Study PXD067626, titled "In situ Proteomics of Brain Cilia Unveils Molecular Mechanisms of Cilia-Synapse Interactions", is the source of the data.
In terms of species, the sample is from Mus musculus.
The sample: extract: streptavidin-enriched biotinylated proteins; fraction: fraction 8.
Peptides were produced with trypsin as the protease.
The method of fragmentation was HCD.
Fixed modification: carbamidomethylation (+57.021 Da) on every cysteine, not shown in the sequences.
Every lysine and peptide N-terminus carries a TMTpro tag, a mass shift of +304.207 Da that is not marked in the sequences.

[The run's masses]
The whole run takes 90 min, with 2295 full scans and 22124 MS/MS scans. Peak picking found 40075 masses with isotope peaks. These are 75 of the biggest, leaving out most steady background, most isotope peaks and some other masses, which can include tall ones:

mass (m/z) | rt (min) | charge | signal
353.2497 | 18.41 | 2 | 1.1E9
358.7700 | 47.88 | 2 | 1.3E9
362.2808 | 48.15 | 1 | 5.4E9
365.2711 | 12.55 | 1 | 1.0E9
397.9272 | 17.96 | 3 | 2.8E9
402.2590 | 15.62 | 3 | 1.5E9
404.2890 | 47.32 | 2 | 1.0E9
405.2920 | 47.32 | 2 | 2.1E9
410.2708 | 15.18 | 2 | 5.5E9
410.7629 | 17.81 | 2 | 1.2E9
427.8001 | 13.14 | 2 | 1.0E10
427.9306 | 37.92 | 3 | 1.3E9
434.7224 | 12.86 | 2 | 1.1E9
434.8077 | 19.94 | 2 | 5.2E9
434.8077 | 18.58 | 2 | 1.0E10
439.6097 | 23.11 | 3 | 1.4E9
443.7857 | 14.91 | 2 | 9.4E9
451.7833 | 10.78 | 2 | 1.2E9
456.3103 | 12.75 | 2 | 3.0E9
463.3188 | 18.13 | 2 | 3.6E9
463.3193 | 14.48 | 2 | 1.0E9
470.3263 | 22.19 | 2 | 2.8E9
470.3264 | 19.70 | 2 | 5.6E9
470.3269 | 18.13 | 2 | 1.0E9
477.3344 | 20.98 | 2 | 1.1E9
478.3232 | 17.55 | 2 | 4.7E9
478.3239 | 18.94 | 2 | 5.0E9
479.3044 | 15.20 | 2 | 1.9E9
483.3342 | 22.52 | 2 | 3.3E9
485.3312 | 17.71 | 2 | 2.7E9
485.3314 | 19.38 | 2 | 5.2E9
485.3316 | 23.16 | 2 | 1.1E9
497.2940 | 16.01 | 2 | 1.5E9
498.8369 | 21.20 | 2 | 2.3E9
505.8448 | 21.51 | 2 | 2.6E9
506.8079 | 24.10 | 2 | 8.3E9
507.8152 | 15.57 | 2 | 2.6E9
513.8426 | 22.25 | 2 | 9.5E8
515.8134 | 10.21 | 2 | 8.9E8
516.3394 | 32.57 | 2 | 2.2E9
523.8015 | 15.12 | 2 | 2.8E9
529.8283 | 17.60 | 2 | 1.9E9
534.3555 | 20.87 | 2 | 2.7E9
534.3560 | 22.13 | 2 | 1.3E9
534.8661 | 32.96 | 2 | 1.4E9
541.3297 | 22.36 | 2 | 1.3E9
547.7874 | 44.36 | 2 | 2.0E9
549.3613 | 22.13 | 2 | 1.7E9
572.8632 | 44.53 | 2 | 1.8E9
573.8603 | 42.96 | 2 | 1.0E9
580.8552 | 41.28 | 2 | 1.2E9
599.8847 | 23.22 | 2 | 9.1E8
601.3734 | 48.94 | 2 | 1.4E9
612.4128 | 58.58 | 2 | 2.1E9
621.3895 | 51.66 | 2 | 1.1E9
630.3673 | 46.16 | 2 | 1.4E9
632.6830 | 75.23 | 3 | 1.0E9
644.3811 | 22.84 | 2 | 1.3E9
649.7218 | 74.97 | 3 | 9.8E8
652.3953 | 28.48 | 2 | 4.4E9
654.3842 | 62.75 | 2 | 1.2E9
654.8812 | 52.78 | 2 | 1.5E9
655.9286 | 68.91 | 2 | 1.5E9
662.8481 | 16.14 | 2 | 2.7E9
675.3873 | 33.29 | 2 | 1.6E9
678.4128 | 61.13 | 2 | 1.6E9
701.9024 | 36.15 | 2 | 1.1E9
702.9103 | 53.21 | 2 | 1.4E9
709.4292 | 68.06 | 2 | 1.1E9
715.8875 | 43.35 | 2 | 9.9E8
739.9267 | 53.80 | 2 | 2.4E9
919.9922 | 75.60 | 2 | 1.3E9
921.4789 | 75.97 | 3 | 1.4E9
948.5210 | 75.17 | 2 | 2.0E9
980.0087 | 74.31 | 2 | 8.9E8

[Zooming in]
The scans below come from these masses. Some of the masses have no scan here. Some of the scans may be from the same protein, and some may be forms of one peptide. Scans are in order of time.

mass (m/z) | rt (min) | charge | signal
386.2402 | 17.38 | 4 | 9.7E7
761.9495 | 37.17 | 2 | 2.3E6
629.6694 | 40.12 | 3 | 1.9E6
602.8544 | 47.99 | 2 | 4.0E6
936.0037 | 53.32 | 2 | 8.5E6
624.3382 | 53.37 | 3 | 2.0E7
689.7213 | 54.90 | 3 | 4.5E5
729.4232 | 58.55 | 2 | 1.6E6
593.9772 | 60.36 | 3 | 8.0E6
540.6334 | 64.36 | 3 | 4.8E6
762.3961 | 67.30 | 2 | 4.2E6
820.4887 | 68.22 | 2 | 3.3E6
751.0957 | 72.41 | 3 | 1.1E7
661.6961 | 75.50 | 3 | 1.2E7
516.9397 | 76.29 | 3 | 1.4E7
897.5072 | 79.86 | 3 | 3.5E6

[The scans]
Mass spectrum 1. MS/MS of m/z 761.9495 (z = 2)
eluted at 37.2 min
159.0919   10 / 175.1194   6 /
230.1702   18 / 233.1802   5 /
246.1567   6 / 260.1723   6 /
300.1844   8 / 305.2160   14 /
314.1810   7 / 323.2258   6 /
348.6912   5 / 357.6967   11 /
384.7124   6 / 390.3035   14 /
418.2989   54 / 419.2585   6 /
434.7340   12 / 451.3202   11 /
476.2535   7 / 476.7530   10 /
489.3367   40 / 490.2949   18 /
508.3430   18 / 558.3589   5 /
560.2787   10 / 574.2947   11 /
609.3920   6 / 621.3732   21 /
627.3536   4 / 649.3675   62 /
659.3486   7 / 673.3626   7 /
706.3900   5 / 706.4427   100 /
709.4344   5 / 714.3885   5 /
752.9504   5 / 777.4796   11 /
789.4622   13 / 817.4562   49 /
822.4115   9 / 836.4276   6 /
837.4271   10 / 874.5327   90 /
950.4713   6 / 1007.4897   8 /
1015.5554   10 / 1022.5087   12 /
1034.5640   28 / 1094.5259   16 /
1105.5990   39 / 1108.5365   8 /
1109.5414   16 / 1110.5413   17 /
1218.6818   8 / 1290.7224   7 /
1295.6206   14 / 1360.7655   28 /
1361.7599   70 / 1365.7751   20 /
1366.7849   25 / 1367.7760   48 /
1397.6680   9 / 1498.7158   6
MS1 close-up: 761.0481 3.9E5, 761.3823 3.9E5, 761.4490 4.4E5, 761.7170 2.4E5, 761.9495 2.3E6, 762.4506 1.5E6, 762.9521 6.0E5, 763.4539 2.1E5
Candidate: LACPAPTGK [99%]
Explained peaks: 305.2160 intact tag; 390.3035 a1; 418.2989 b1; 451.3202 y1; 489.3367 b2; 508.3430 y2; 609.3920 y3; 621.3732 a3; 649.3675 b3; 706.4427 y4; 752.9504 precursor-H2O^2+; 777.4796 y5; 789.4622 a5; 817.4562 b5; 874.5327 y6; 1015.5554 b7; 1034.5640 y7; 1105.5990 y8

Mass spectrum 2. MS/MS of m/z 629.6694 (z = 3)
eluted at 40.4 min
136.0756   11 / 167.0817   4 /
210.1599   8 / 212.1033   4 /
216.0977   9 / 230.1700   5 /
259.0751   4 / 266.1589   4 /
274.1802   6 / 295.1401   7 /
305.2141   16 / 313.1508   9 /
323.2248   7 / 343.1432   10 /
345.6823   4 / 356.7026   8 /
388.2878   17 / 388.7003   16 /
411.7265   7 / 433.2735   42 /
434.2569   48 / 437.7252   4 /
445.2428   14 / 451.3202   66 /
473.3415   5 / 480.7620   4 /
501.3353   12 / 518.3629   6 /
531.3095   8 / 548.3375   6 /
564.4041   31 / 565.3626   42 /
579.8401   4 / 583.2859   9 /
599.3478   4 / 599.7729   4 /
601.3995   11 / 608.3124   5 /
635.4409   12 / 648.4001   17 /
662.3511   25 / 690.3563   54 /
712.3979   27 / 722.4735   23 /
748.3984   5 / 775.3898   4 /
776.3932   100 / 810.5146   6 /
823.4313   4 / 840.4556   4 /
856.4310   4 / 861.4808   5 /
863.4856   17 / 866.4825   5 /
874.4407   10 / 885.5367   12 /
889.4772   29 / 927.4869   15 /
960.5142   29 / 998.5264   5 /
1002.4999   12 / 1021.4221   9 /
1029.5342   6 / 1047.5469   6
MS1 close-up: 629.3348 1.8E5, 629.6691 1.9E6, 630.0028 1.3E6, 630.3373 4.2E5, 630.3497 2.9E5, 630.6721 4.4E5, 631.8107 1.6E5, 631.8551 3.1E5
Candidate: EPMNLASQM(ox)NK [99%]
Explained peaks: 216.0977 int. SQ; 305.2141 intact tag; 343.1432 int. PMN; 356.7026 y3^2+; 434.2569 b1; 451.3202 y1; 531.3095 b2; 548.3375 y2-NH3; 565.3626 y2; 648.4001 y3-CH4SO; 662.3511 b3; 712.3979 y3; 748.3984 a4; 776.3932 b4; 823.4313 y4-NH3; 840.4556 y4; 861.4808 a5; 863.4856 y5-CH4SO; 889.4772 b5; 927.4869 y5; 960.5142 b6; 998.5264 y6; 1029.5342 b7-H2O; 1047.5469 b7

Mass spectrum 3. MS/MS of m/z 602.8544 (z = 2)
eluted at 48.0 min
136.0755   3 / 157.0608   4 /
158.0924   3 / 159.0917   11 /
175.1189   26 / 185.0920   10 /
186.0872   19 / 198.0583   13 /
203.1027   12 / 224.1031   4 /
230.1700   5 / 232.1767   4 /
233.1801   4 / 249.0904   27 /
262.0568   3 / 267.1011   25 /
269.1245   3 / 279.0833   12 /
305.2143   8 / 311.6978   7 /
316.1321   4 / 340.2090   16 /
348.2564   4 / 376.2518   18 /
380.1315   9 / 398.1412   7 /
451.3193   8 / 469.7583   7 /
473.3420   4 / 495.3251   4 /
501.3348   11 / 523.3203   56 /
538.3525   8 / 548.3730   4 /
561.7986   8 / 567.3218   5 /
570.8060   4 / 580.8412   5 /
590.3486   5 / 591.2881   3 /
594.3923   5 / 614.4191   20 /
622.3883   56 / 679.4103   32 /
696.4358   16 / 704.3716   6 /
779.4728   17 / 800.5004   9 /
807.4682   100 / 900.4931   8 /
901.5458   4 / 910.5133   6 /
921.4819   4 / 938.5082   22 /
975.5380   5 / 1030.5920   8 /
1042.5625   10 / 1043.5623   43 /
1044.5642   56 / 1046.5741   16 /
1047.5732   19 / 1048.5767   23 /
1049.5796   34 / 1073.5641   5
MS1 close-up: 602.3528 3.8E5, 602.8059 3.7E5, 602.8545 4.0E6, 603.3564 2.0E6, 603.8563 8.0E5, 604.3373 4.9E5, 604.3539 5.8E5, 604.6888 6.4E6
Candidate: PVIWTER [65%]
Explained peaks: 158.0924 y1-NH3; 159.0917 immonium W; 175.1189 y1; 305.2143 intact tag; 473.3420 a2; 501.3348 b2; 591.2881 y4; 614.4191 b3; 704.3716 y5; 800.5004 b4; 901.5458 b5; 1030.5920 b6

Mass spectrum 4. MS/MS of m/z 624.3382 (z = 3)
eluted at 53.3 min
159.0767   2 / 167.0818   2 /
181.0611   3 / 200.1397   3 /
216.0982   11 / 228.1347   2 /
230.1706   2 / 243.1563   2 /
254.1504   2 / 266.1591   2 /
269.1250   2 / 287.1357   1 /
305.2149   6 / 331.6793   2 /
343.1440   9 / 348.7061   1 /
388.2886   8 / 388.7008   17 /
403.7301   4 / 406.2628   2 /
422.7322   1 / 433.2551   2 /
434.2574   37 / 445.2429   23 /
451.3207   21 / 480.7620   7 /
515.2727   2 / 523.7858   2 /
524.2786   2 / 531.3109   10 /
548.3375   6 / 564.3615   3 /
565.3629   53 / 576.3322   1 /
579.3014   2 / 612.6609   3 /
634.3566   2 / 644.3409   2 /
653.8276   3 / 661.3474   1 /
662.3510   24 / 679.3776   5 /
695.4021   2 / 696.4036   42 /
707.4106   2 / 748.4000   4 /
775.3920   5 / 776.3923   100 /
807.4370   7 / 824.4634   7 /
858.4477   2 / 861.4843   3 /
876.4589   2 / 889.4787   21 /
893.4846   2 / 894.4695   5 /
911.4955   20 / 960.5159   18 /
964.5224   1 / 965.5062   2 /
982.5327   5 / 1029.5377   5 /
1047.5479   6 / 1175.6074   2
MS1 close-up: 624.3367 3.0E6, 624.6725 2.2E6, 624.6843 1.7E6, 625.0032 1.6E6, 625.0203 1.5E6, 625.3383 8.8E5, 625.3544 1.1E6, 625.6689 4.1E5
Compared with scan 2, the neutral mass is about 15.99 Da lighter. The peaks in common include scan 2's b2, b3, b4, b5, b6, b7, y1 and y2. Moved by the same mass, divided by the ion's charge: that scan's y3 to 696.4036, y3^2+ to 348.7061, y4 to 824.4634, y5 to 911.4955, y6 to 982.5327.
Candidate: EPMNLASQMNK [99%]
Explained peaks: 159.0767 int. AS; 200.1397 int. NL-CO; 216.0982 int. SQ; 228.1347 int. NL; 269.1250 int. ASQ-H2O; 287.1357 int. ASQ; 305.2149 intact tag; 343.1440 int. PMN; 348.7061 y3^2+; 406.2628 a1; 434.2574 b1; 451.3207 y1; 531.3109 b2; 548.3375 y2-NH3; 565.3629 y2; 634.3566 a3; 644.3409 b3-H2O; 662.3510 b3; 679.3776 y3-NH3; 696.4036 y3; 748.4000 a4; 776.3923 b4; 807.4370 y4-NH3; 824.4634 y4; 861.4843 a5; 889.4787 b5; 893.4846 y5-H2O; 894.4695 y5-NH3; 911.4955 y5; 960.5159 b6; 964.5224 y6-H2O; 965.5062 y6-NH3; 982.5327 y6; 1029.5377 b7-H2O; 1047.5479 b7; 1175.6074 b8

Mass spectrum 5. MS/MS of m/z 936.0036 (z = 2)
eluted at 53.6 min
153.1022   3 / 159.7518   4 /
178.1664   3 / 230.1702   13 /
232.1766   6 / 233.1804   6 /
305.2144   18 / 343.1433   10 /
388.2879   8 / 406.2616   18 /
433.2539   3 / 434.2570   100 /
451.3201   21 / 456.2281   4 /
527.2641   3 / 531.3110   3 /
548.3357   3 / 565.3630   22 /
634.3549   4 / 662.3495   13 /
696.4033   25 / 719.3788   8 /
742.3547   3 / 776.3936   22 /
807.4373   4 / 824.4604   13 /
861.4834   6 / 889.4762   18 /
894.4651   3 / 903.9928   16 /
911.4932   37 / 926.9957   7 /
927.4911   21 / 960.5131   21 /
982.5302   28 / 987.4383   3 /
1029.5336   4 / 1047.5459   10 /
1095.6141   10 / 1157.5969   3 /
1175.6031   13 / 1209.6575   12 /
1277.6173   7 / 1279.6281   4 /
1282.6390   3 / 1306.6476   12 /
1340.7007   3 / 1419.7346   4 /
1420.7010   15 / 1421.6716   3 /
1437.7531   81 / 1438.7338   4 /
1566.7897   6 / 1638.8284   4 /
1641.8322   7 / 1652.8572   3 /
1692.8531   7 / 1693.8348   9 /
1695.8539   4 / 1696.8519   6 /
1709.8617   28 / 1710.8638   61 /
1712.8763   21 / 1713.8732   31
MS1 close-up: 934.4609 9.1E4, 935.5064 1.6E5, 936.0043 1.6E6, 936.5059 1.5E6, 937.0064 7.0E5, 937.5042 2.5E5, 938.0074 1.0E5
The same neutral mass as scan 4, in a different charge state and at about the same time. The peaks in common include that scan's b7, b8, y1, y2, y3, y4, y5 and y6.
Candidate: EPMNLASQMNK [99%]
Explained peaks: 305.2144 intact tag; 343.1433 int. PMN; 406.2616 a1; 434.2570 b1; 451.3201 y1; 456.2281 int. PMNL; 527.2641 int. PMNLA; 531.3110 b2; 548.3357 y2-NH3; 565.3630 y2; 634.3549 a3; 662.3495 b3; 696.4033 y3; 719.3788 y10^2+; 776.3936 b4; 807.4373 y4-NH3; 824.4604 y4; 861.4834 a5; 889.4762 b5; 894.4651 y5-NH3; 911.4932 y5; 926.9957 precursor-H2O^2+; 927.4911 precursor-NH3^2+; 960.5131 b6; 982.5302 y6; 1029.5336 b7-H2O; 1047.5459 b7; 1095.6141 y7; 1157.5969 b8-H2O; 1175.6031 b8; 1209.6575 y8; 1306.6476 b9; 1340.7007 y9; 1419.7346 y10-H2O; 1437.7531 y10

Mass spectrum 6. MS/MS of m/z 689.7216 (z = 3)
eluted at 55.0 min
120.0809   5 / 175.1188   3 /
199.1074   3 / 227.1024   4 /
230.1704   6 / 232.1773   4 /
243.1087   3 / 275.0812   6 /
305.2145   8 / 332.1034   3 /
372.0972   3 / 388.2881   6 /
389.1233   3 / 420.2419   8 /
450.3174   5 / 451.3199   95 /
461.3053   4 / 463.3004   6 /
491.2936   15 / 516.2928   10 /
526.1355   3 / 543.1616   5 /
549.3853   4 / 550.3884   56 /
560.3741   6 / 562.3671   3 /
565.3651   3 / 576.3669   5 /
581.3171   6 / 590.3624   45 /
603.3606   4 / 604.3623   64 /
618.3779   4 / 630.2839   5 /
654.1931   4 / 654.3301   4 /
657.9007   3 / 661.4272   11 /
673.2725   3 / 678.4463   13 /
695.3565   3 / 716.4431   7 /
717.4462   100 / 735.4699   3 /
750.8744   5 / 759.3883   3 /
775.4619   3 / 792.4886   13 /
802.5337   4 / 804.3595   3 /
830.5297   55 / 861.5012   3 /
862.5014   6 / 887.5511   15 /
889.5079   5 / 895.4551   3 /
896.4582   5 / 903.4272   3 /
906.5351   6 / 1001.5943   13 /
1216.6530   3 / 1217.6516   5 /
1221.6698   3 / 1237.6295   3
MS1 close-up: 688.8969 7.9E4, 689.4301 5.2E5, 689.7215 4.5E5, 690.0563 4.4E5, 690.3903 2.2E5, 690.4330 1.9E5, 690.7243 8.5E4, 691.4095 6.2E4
Candidate: DALIIGNCNNQVK [99%]
Explained peaks: 243.1087 int. NQ; 275.0812 int. NC; 305.2145 intact tag; 332.1034 int. GNC; 389.1233 int. NCN; 420.2419 b1; 451.3199 y1; 550.3884 y2; 576.3669 a3; 604.3623 b3; 678.4463 y3; 717.4462 b4; 775.4619 y4-NH3; 792.4886 y4; 802.5337 a5; 830.5297 b5; 887.5511 b6; 889.5079 y5-NH3; 906.5351 y5; 1001.5943 b7; 1237.6295 y8

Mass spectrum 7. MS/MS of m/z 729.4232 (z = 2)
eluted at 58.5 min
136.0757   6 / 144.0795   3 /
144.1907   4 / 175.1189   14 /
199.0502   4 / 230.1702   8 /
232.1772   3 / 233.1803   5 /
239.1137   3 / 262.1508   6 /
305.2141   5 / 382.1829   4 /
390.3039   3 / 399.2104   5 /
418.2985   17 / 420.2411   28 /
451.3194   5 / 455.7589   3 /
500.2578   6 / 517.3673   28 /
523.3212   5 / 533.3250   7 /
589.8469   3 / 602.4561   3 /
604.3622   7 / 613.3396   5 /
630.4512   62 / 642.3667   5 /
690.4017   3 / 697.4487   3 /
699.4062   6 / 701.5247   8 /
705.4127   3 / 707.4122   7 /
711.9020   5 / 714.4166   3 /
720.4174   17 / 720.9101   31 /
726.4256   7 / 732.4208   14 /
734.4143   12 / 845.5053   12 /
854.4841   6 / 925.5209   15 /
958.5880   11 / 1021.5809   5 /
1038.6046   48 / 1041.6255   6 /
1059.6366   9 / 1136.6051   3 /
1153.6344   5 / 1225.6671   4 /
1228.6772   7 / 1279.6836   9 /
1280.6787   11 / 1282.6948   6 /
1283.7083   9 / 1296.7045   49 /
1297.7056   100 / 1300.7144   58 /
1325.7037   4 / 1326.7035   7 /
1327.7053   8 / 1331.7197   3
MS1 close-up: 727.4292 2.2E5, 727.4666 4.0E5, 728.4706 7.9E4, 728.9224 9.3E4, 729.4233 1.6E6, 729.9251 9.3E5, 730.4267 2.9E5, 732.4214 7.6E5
Candidate: DIAQLLTHSR [99%]
Explained peaks: 175.1189 y1; 262.1508 y2; 305.2141 intact tag; 382.1829 y3-NH3; 399.2104 y3; 420.2411 b1; 500.2578 y4; 533.3250 b2; 589.8469 b8-H2O^2+; 604.3622 b3; 613.3396 y5; 642.3667 b9^2+; 714.4166 b4-H2O; 720.4174 precursor-H2O^2+; 720.9101 precursor-NH3^2+; 726.4256 y6; 732.4208 b4; 845.5053 b5; 854.4841 y7; 925.5209 y8; 958.5880 b6; 1021.5809 y9-NH3; 1038.6046 y9; 1041.6255 b7-H2O; 1059.6366 b7

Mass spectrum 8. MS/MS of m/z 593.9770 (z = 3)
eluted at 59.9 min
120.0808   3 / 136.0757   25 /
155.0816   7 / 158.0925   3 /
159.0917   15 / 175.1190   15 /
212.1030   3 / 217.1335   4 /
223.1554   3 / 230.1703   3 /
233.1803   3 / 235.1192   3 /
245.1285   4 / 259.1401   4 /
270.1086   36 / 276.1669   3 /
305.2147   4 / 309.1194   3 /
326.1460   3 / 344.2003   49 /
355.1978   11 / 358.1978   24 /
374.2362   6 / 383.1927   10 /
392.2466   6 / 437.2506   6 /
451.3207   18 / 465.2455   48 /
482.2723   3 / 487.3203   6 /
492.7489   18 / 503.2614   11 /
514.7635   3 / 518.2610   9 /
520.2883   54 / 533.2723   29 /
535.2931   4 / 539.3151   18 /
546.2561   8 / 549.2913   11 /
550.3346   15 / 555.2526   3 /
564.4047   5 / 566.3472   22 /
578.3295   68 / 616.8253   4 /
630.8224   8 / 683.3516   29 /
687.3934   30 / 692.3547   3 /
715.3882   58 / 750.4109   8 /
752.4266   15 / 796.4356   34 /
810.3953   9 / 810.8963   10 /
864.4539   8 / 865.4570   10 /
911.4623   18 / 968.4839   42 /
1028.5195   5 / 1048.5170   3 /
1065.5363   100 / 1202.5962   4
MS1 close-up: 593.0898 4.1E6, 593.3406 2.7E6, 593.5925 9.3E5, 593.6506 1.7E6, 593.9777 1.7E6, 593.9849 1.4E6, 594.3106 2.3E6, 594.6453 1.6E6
Candidate: CLHPGDLYPFTR [99%]
Explained peaks: 120.0808 immonium F; 136.0757 immonium Y; 155.0816 int. PG; 158.0925 y1-NH3; 175.1190 y1; 217.1335 int. PF-CO; 235.1192 int. HP; 245.1285 int. PF; 259.1401 y2-NH3; 270.1086 int. PGD; 276.1669 y2; 305.2147 intact tag; 358.1978 b3^2+; 383.1927 int. PGDL; 437.2506 a1; 465.2455 b1; 492.7489 b6^2+; 503.2614 y4-NH3; 520.2883 y4; 533.2723 y9^2+; 546.2561 int. PGDLY; 549.2913 b7^2+; 550.3346 a2; 578.3295 b2; 630.8224 b8^2+; 683.3516 y5; 687.3934 a3; 715.3882 b3; 796.4356 y6; 911.4623 y7; 968.4839 y8; 1048.5170 y9-NH3; 1065.5363 y9; 1202.5962 y10

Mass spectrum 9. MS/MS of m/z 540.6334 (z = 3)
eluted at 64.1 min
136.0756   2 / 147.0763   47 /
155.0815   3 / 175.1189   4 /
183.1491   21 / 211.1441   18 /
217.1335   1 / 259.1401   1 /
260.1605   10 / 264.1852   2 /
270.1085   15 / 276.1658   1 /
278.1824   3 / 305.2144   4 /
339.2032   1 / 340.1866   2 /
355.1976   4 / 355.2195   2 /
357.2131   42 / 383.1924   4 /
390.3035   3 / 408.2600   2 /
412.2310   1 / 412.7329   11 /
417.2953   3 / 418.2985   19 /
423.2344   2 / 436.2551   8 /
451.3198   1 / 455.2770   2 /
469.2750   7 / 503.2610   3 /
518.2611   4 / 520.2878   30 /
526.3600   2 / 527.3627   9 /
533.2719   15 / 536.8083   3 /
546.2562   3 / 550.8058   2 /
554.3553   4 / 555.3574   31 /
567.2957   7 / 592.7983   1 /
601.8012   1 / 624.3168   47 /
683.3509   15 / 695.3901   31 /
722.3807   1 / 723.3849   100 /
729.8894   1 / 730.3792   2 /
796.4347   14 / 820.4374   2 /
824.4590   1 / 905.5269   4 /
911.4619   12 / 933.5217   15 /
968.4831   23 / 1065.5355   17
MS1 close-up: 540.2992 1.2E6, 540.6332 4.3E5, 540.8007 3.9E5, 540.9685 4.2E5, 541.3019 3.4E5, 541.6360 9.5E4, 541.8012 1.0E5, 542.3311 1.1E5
Compared with scan 8, this peptide measures about 160.03 Da lighter. Recurring here: that scan's y2, y4, y5, y6, y7, y8, y9 and y9^2+. Shifted by that mass, divided by the ion's charge: scan 8's b2 to 418.2985 (b1 here), b3 to 555.3574 (b2 here), b3^2+ to 278.1824 (b2^2+ here), b6^2+ to 412.7329 (b5^2+ here), b7^2+ to 469.2750 (b6^2+ here).
Candidate: LHPGDLYPFTR [99%]
Explained peaks: 136.0756 immonium Y; 155.0815 int. PG; 175.1189 y1; 259.1401 y2-NH3; 270.1085 int. PGD; 276.1658 y2; 278.1824 b2^2+; 305.2144 intact tag; 355.2195 b4^2+; 383.1924 int. PGDL; 390.3035 a1; 412.7329 b5^2+; 418.2985 b1; 423.2344 y3; 469.2750 b6^2+; 503.2610 y4-NH3; 520.2878 y4; 527.3627 a2; 533.2719 y9^2+; 546.2562 int. PGDLY; 550.8058 b7^2+; 555.3574 b2; 592.7983 y10-H2O^2+; 601.8012 y10^2+; 683.3509 y5; 723.3849 b10^2+; 796.4347 y6; 824.4590 b5; 911.4619 y7; 968.4831 y8; 1065.5355 y9

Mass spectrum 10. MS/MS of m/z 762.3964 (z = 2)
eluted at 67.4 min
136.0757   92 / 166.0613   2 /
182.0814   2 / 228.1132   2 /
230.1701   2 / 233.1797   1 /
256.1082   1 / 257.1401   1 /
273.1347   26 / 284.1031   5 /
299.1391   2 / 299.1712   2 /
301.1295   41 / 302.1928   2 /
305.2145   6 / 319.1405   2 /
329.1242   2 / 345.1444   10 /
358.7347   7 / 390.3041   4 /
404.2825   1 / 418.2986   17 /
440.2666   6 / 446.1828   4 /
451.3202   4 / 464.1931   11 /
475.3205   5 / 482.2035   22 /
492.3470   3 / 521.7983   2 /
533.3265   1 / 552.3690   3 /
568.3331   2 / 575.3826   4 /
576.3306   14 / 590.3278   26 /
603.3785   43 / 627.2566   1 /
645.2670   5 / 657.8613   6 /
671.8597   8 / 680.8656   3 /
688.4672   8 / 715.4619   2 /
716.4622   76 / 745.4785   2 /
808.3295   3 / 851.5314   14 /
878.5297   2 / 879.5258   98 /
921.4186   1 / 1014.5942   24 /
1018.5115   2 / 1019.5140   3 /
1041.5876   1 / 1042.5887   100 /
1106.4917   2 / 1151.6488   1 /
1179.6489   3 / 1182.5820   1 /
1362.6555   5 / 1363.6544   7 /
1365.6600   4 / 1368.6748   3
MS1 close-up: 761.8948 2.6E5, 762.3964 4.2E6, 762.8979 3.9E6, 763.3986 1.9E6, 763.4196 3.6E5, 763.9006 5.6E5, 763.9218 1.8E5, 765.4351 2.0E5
Candidate: IGQLYYHYY [99%]
Explained peaks: 136.0757 immonium Y; 182.0814 y1; 273.1347 int. YH-CO; 299.1712 int. GQL; 301.1295 int. YH; 305.2145 intact tag; 345.1444 y2; 390.3041 a1; 418.2986 b1; 464.1931 y3-H2O; 475.3205 b2; 482.2035 y3; 575.3826 a3; 590.3278 b7^2+; 603.3785 b3; 627.2566 y4-H2O; 645.2670 y4; 671.8597 b8^2+; 688.4672 a4; 716.4622 b4; 808.3295 y5; 851.5314 a5; 879.5258 b5; 921.4186 y6; 1014.5942 a6; 1042.5887 b6; 1106.4917 y8; 1151.6488 a7; 1179.6489 b7

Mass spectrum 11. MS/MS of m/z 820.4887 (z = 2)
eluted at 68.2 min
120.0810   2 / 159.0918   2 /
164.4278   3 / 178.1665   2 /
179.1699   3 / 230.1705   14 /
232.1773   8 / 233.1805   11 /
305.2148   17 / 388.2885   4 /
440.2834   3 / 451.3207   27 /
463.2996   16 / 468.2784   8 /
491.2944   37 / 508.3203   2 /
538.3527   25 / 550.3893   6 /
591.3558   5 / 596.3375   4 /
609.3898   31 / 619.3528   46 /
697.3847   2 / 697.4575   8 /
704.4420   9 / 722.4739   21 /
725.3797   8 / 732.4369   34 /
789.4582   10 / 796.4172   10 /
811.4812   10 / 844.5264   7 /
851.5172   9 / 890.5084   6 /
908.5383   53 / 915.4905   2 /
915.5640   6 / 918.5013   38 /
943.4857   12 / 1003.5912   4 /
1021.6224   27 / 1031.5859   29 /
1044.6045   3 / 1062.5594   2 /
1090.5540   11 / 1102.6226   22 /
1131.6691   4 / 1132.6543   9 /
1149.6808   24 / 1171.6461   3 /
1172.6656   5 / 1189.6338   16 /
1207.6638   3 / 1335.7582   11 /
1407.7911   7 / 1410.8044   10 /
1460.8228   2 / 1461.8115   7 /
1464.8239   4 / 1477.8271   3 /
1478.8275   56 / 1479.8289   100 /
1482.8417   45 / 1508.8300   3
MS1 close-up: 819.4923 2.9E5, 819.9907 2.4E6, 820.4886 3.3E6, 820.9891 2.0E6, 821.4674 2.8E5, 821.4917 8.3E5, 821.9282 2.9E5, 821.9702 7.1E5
Candidate: WQIGEIASK [99%]
Explained peaks: 159.0918 immonium W; 305.2148 intact tag; 451.3207 y1; 463.2996 a1; 491.2944 b1; 538.3527 y2; 591.3558 a2; 609.3898 y3; 619.3528 b2; 704.4420 a3; 722.4739 y4; 732.4369 b3; 789.4582 b4; 811.4812 precursor-H2O^2+; 851.5172 y5; 890.5084 a5; 908.5383 y6; 918.5013 b5; 1003.5912 a6; 1021.6224 y7; 1031.5859 b6; 1102.6226 b7; 1131.6691 y8-H2O; 1132.6543 y8-NH3; 1149.6808 y8; 1171.6461 b8-H2O

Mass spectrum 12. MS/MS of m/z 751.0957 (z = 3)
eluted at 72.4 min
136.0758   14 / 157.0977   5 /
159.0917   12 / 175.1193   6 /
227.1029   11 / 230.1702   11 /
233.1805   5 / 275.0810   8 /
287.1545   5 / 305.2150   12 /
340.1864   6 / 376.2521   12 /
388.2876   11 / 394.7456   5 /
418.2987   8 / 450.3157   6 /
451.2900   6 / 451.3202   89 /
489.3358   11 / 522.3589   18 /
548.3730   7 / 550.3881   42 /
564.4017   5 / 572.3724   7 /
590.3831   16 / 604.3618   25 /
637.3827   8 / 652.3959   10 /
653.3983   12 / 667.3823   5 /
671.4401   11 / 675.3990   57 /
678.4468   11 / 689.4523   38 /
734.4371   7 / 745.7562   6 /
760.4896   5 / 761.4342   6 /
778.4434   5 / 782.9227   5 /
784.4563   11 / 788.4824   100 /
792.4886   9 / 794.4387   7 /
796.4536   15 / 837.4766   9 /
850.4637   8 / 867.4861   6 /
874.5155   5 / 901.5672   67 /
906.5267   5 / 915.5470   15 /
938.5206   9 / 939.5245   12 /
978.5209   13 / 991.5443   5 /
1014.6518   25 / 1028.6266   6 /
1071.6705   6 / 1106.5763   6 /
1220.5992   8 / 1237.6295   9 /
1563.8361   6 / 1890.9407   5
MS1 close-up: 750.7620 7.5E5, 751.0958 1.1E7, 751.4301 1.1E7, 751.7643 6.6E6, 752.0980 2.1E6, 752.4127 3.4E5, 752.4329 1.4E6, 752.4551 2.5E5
Compared with scan 6, the neutral mass is about 184.12 Da heavier. Recurring here: scan 6's y1, y2, y3, y4, y5 and y8. Shifted by that mass: scan 6's b1 to 604.3618 (b3 here), b3 to 788.4824 (b5 here), b4 to 901.5672 (b6 here), b5 to 1014.6518 (b7 here), b6 to 1071.6705 (b8 here).
Candidate: LADALIIGNCNNQVK [99%]
Explained peaks: 275.0810 int. NC; 305.2150 intact tag; 418.2987 b1; 451.3202 y1; 489.3358 b2; 550.3881 y2; 604.3618 b3; 675.3990 b4; 678.4468 y3; 760.4896 a5; 788.4824 b5; 792.4886 y4; 901.5672 b6; 906.5267 y5; 1014.6518 b7; 1071.6705 b8; 1220.5992 y8-NH3; 1237.6295 y8

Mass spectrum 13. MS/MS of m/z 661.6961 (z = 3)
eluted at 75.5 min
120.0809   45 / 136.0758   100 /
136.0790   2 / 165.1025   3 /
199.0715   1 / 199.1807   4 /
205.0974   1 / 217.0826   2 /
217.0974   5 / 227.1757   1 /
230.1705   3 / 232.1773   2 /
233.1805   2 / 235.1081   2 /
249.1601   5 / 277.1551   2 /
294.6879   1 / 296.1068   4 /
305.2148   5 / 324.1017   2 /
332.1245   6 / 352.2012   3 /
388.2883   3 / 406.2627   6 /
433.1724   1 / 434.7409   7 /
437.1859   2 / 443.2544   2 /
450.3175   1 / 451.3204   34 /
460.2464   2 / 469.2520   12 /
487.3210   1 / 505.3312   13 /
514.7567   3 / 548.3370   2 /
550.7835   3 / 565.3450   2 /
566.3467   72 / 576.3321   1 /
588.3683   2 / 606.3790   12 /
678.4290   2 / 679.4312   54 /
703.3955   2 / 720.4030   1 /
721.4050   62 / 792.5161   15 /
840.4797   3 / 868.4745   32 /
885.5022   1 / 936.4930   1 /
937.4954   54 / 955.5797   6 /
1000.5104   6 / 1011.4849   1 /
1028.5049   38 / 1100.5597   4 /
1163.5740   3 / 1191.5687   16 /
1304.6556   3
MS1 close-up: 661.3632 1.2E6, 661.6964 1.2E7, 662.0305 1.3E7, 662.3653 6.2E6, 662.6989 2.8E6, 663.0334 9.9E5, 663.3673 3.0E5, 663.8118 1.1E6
Candidate: TVTDFCYLLDK [99%]
Explained peaks: 120.0809 immonium F; 136.0758 immonium Y; 199.0715 int. TD-H2O; 199.1807 int. LL-CO; 217.0826 int. TD; 227.1757 int. LL; 249.1601 int. YL-CO; 277.1551 int. YL; 296.1068 int. CY-CO; 305.2148 intact tag; 324.1017 int. CY; 406.2627 b1; 437.1859 int. CYL; 451.3204 y1; 487.3210 b2-H2O; 505.3312 b2; 548.3370 y2-H2O; 566.3467 y2; 588.3683 b3-H2O; 606.3790 b3; 679.4312 y3; 703.3955 b4-H2O; 721.4050 b4; 792.5161 y4; 840.4797 a5; 868.4745 b5; 955.5797 y5; 1000.5104 a6; 1028.5049 b6; 1163.5740 a7; 1191.5687 b7; 1304.6556 b8

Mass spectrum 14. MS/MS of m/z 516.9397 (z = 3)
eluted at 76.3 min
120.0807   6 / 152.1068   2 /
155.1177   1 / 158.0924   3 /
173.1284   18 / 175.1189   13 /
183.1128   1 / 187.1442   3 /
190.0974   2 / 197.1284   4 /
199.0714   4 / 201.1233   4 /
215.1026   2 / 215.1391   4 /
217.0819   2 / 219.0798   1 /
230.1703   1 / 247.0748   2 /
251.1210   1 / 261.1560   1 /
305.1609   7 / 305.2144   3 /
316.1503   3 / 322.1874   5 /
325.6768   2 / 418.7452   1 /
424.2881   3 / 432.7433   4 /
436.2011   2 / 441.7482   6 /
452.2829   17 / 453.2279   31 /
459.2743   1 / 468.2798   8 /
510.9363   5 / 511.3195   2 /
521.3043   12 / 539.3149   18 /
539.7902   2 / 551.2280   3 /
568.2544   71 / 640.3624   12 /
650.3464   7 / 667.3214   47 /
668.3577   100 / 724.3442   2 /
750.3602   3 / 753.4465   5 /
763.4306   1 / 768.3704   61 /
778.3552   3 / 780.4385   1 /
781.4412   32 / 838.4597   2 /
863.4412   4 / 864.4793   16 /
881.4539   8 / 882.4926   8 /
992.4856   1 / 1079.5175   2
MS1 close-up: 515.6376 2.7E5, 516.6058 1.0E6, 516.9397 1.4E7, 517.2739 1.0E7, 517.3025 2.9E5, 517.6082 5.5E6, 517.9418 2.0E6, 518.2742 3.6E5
Candidate: FSELTVDMFR [99%]
Explained peaks: 120.0807 immonium F; 158.0924 y1-NH3; 173.1284 int. TV-CO; 175.1189 y1; 183.1128 int. TV-H2O; 187.1442 int. LT-CO; 197.1284 int. LT-H2O; 199.0714 int. SE-H2O; 201.1233 int. TV; 215.1026 int. VD; 215.1391 int. LT; 217.0819 int. SE; 219.0798 int. DM-CO; 247.0748 int. DM; 305.1609 y2-NH3; 305.2144 intact tag; 316.1503 int. TVD; 322.1874 y2; 424.2881 a1; 436.2011 y3-NH3; 452.2829 b1; 453.2279 y3; 510.9363 precursor-H2O^3+; 511.3195 a2; 521.3043 b2-H2O; 539.3149 b2; 551.2280 y4-NH3; 568.2544 y4; 640.3624 a3; 650.3464 b3-H2O; 667.3214 y5; 668.3577 b3; 750.3602 y6-H2O; 753.4465 a4; 763.4306 b4-H2O; 768.3704 y6; 781.4412 b4; 863.4412 y7-H2O; 864.4793 b5-H2O; 881.4539 y7; 882.4926 b5; 992.4856 y8-H2O; 1079.5175 y9-H2O

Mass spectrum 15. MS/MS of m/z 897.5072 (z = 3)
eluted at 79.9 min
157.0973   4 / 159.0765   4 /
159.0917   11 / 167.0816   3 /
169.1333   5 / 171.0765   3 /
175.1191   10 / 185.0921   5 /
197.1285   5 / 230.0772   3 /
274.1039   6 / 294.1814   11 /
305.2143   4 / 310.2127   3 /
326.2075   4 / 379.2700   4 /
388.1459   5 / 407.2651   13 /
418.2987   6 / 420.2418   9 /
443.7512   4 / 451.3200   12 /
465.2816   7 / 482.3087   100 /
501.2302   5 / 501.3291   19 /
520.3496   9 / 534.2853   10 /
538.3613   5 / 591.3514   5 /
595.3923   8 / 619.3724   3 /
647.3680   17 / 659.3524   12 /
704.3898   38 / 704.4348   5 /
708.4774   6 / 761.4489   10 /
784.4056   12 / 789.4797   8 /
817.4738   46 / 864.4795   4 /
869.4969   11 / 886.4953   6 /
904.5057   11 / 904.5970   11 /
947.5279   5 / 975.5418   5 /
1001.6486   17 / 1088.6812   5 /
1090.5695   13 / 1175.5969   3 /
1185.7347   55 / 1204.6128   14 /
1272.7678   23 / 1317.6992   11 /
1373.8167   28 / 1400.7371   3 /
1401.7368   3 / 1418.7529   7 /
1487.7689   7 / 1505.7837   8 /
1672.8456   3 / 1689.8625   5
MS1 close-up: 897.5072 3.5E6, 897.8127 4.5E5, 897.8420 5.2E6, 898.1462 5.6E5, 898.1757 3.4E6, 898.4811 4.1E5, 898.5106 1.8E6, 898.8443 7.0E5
Candidate: DNLGISADNLTSPSPPVLIPPLR [99%]
Explained peaks: 157.0973 int. SP-CO; 159.0765 int. SA; 167.0816 int. SP-H2O; 169.1333 int. PV-CO; 175.1191 y1; 185.0921 int. SP; 197.1285 int. PV; 230.0772 int. DN; 274.1039 int. SAD; 294.1814 int. PPV; 305.2143 intact tag; 310.2127 int. PVL; 388.1459 int. SADN; 407.2651 int. PPVL; 420.2418 b1; 465.2816 y4-NH3; 482.3087 y4; 501.3291 y9^2+; 520.3496 int. PPVLI; 534.2853 b2; 591.3514 int. PSPPVL; 595.3923 y5; 619.3724 a3; 647.3680 b3; 704.3898 b4; 708.4774 y6; 789.4797 a5; 817.4738 b5; 886.4953 b6-H2O; 904.5057 b6; 904.5970 y8; 975.5418 b7; 1001.6486 y9; 1088.6812 y10; 1090.5695 b8; 1185.7347 y11; 1204.6128 b9; 1272.7678 y12; 1317.6992 b10; 1373.8167 y13; 1400.7371 b11-H2O; 1401.7368 b11-H2O M+1; 1418.7529 b11; 1487.7689 b12-H2O; 1505.7837 b12; 1672.8456 b14-NH3; 1689.8625 b14

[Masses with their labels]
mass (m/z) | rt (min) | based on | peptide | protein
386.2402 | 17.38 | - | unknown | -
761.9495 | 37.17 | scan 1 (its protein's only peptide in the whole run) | LACPAPTGK | Prrt3 (rests on one peptide)
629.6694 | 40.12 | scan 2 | EPMNLASQM(ox)NK | Scai
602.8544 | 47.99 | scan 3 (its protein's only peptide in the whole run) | PVIWTER (uncertain) | Ubr1, if the peptide is right (rests on one peptide)
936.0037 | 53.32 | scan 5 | EPMNLASQMNK | Scai
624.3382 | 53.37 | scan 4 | EPMNLASQMNK | Scai
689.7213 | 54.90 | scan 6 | DALIIGNCNNQVK | Scai
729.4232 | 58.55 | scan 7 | DIAQLLTHSR | Scai
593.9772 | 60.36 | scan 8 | CLHPGDLYPFTR | Scai
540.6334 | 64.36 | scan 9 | LHPGDLYPFTR | Scai
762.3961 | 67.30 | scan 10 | IGQLYYHYY | Scai
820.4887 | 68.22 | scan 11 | WQIGEIASK | Scai
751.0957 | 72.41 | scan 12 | LADALIIGNCNNQVK | Scai
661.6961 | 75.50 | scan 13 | TVTDFCYLLDK | Scai
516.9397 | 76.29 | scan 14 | FSELTVDMFR | Scai
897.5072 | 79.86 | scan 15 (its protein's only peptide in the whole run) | DNLGISADNLTSPSPPVLIPPLR | Ralgapa1 (rests on one peptide)

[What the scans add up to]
- Scans 2, 4, 5, 6, 7, 8, 9, 10, 11, 12, 13 and 14: 10 peptides of Protein SCAI (Scai, Q8C8N2). These scans cover residues 58-68, 121-138, 275-299, 307-317, 415-426 and 513-522 of its 606 residues.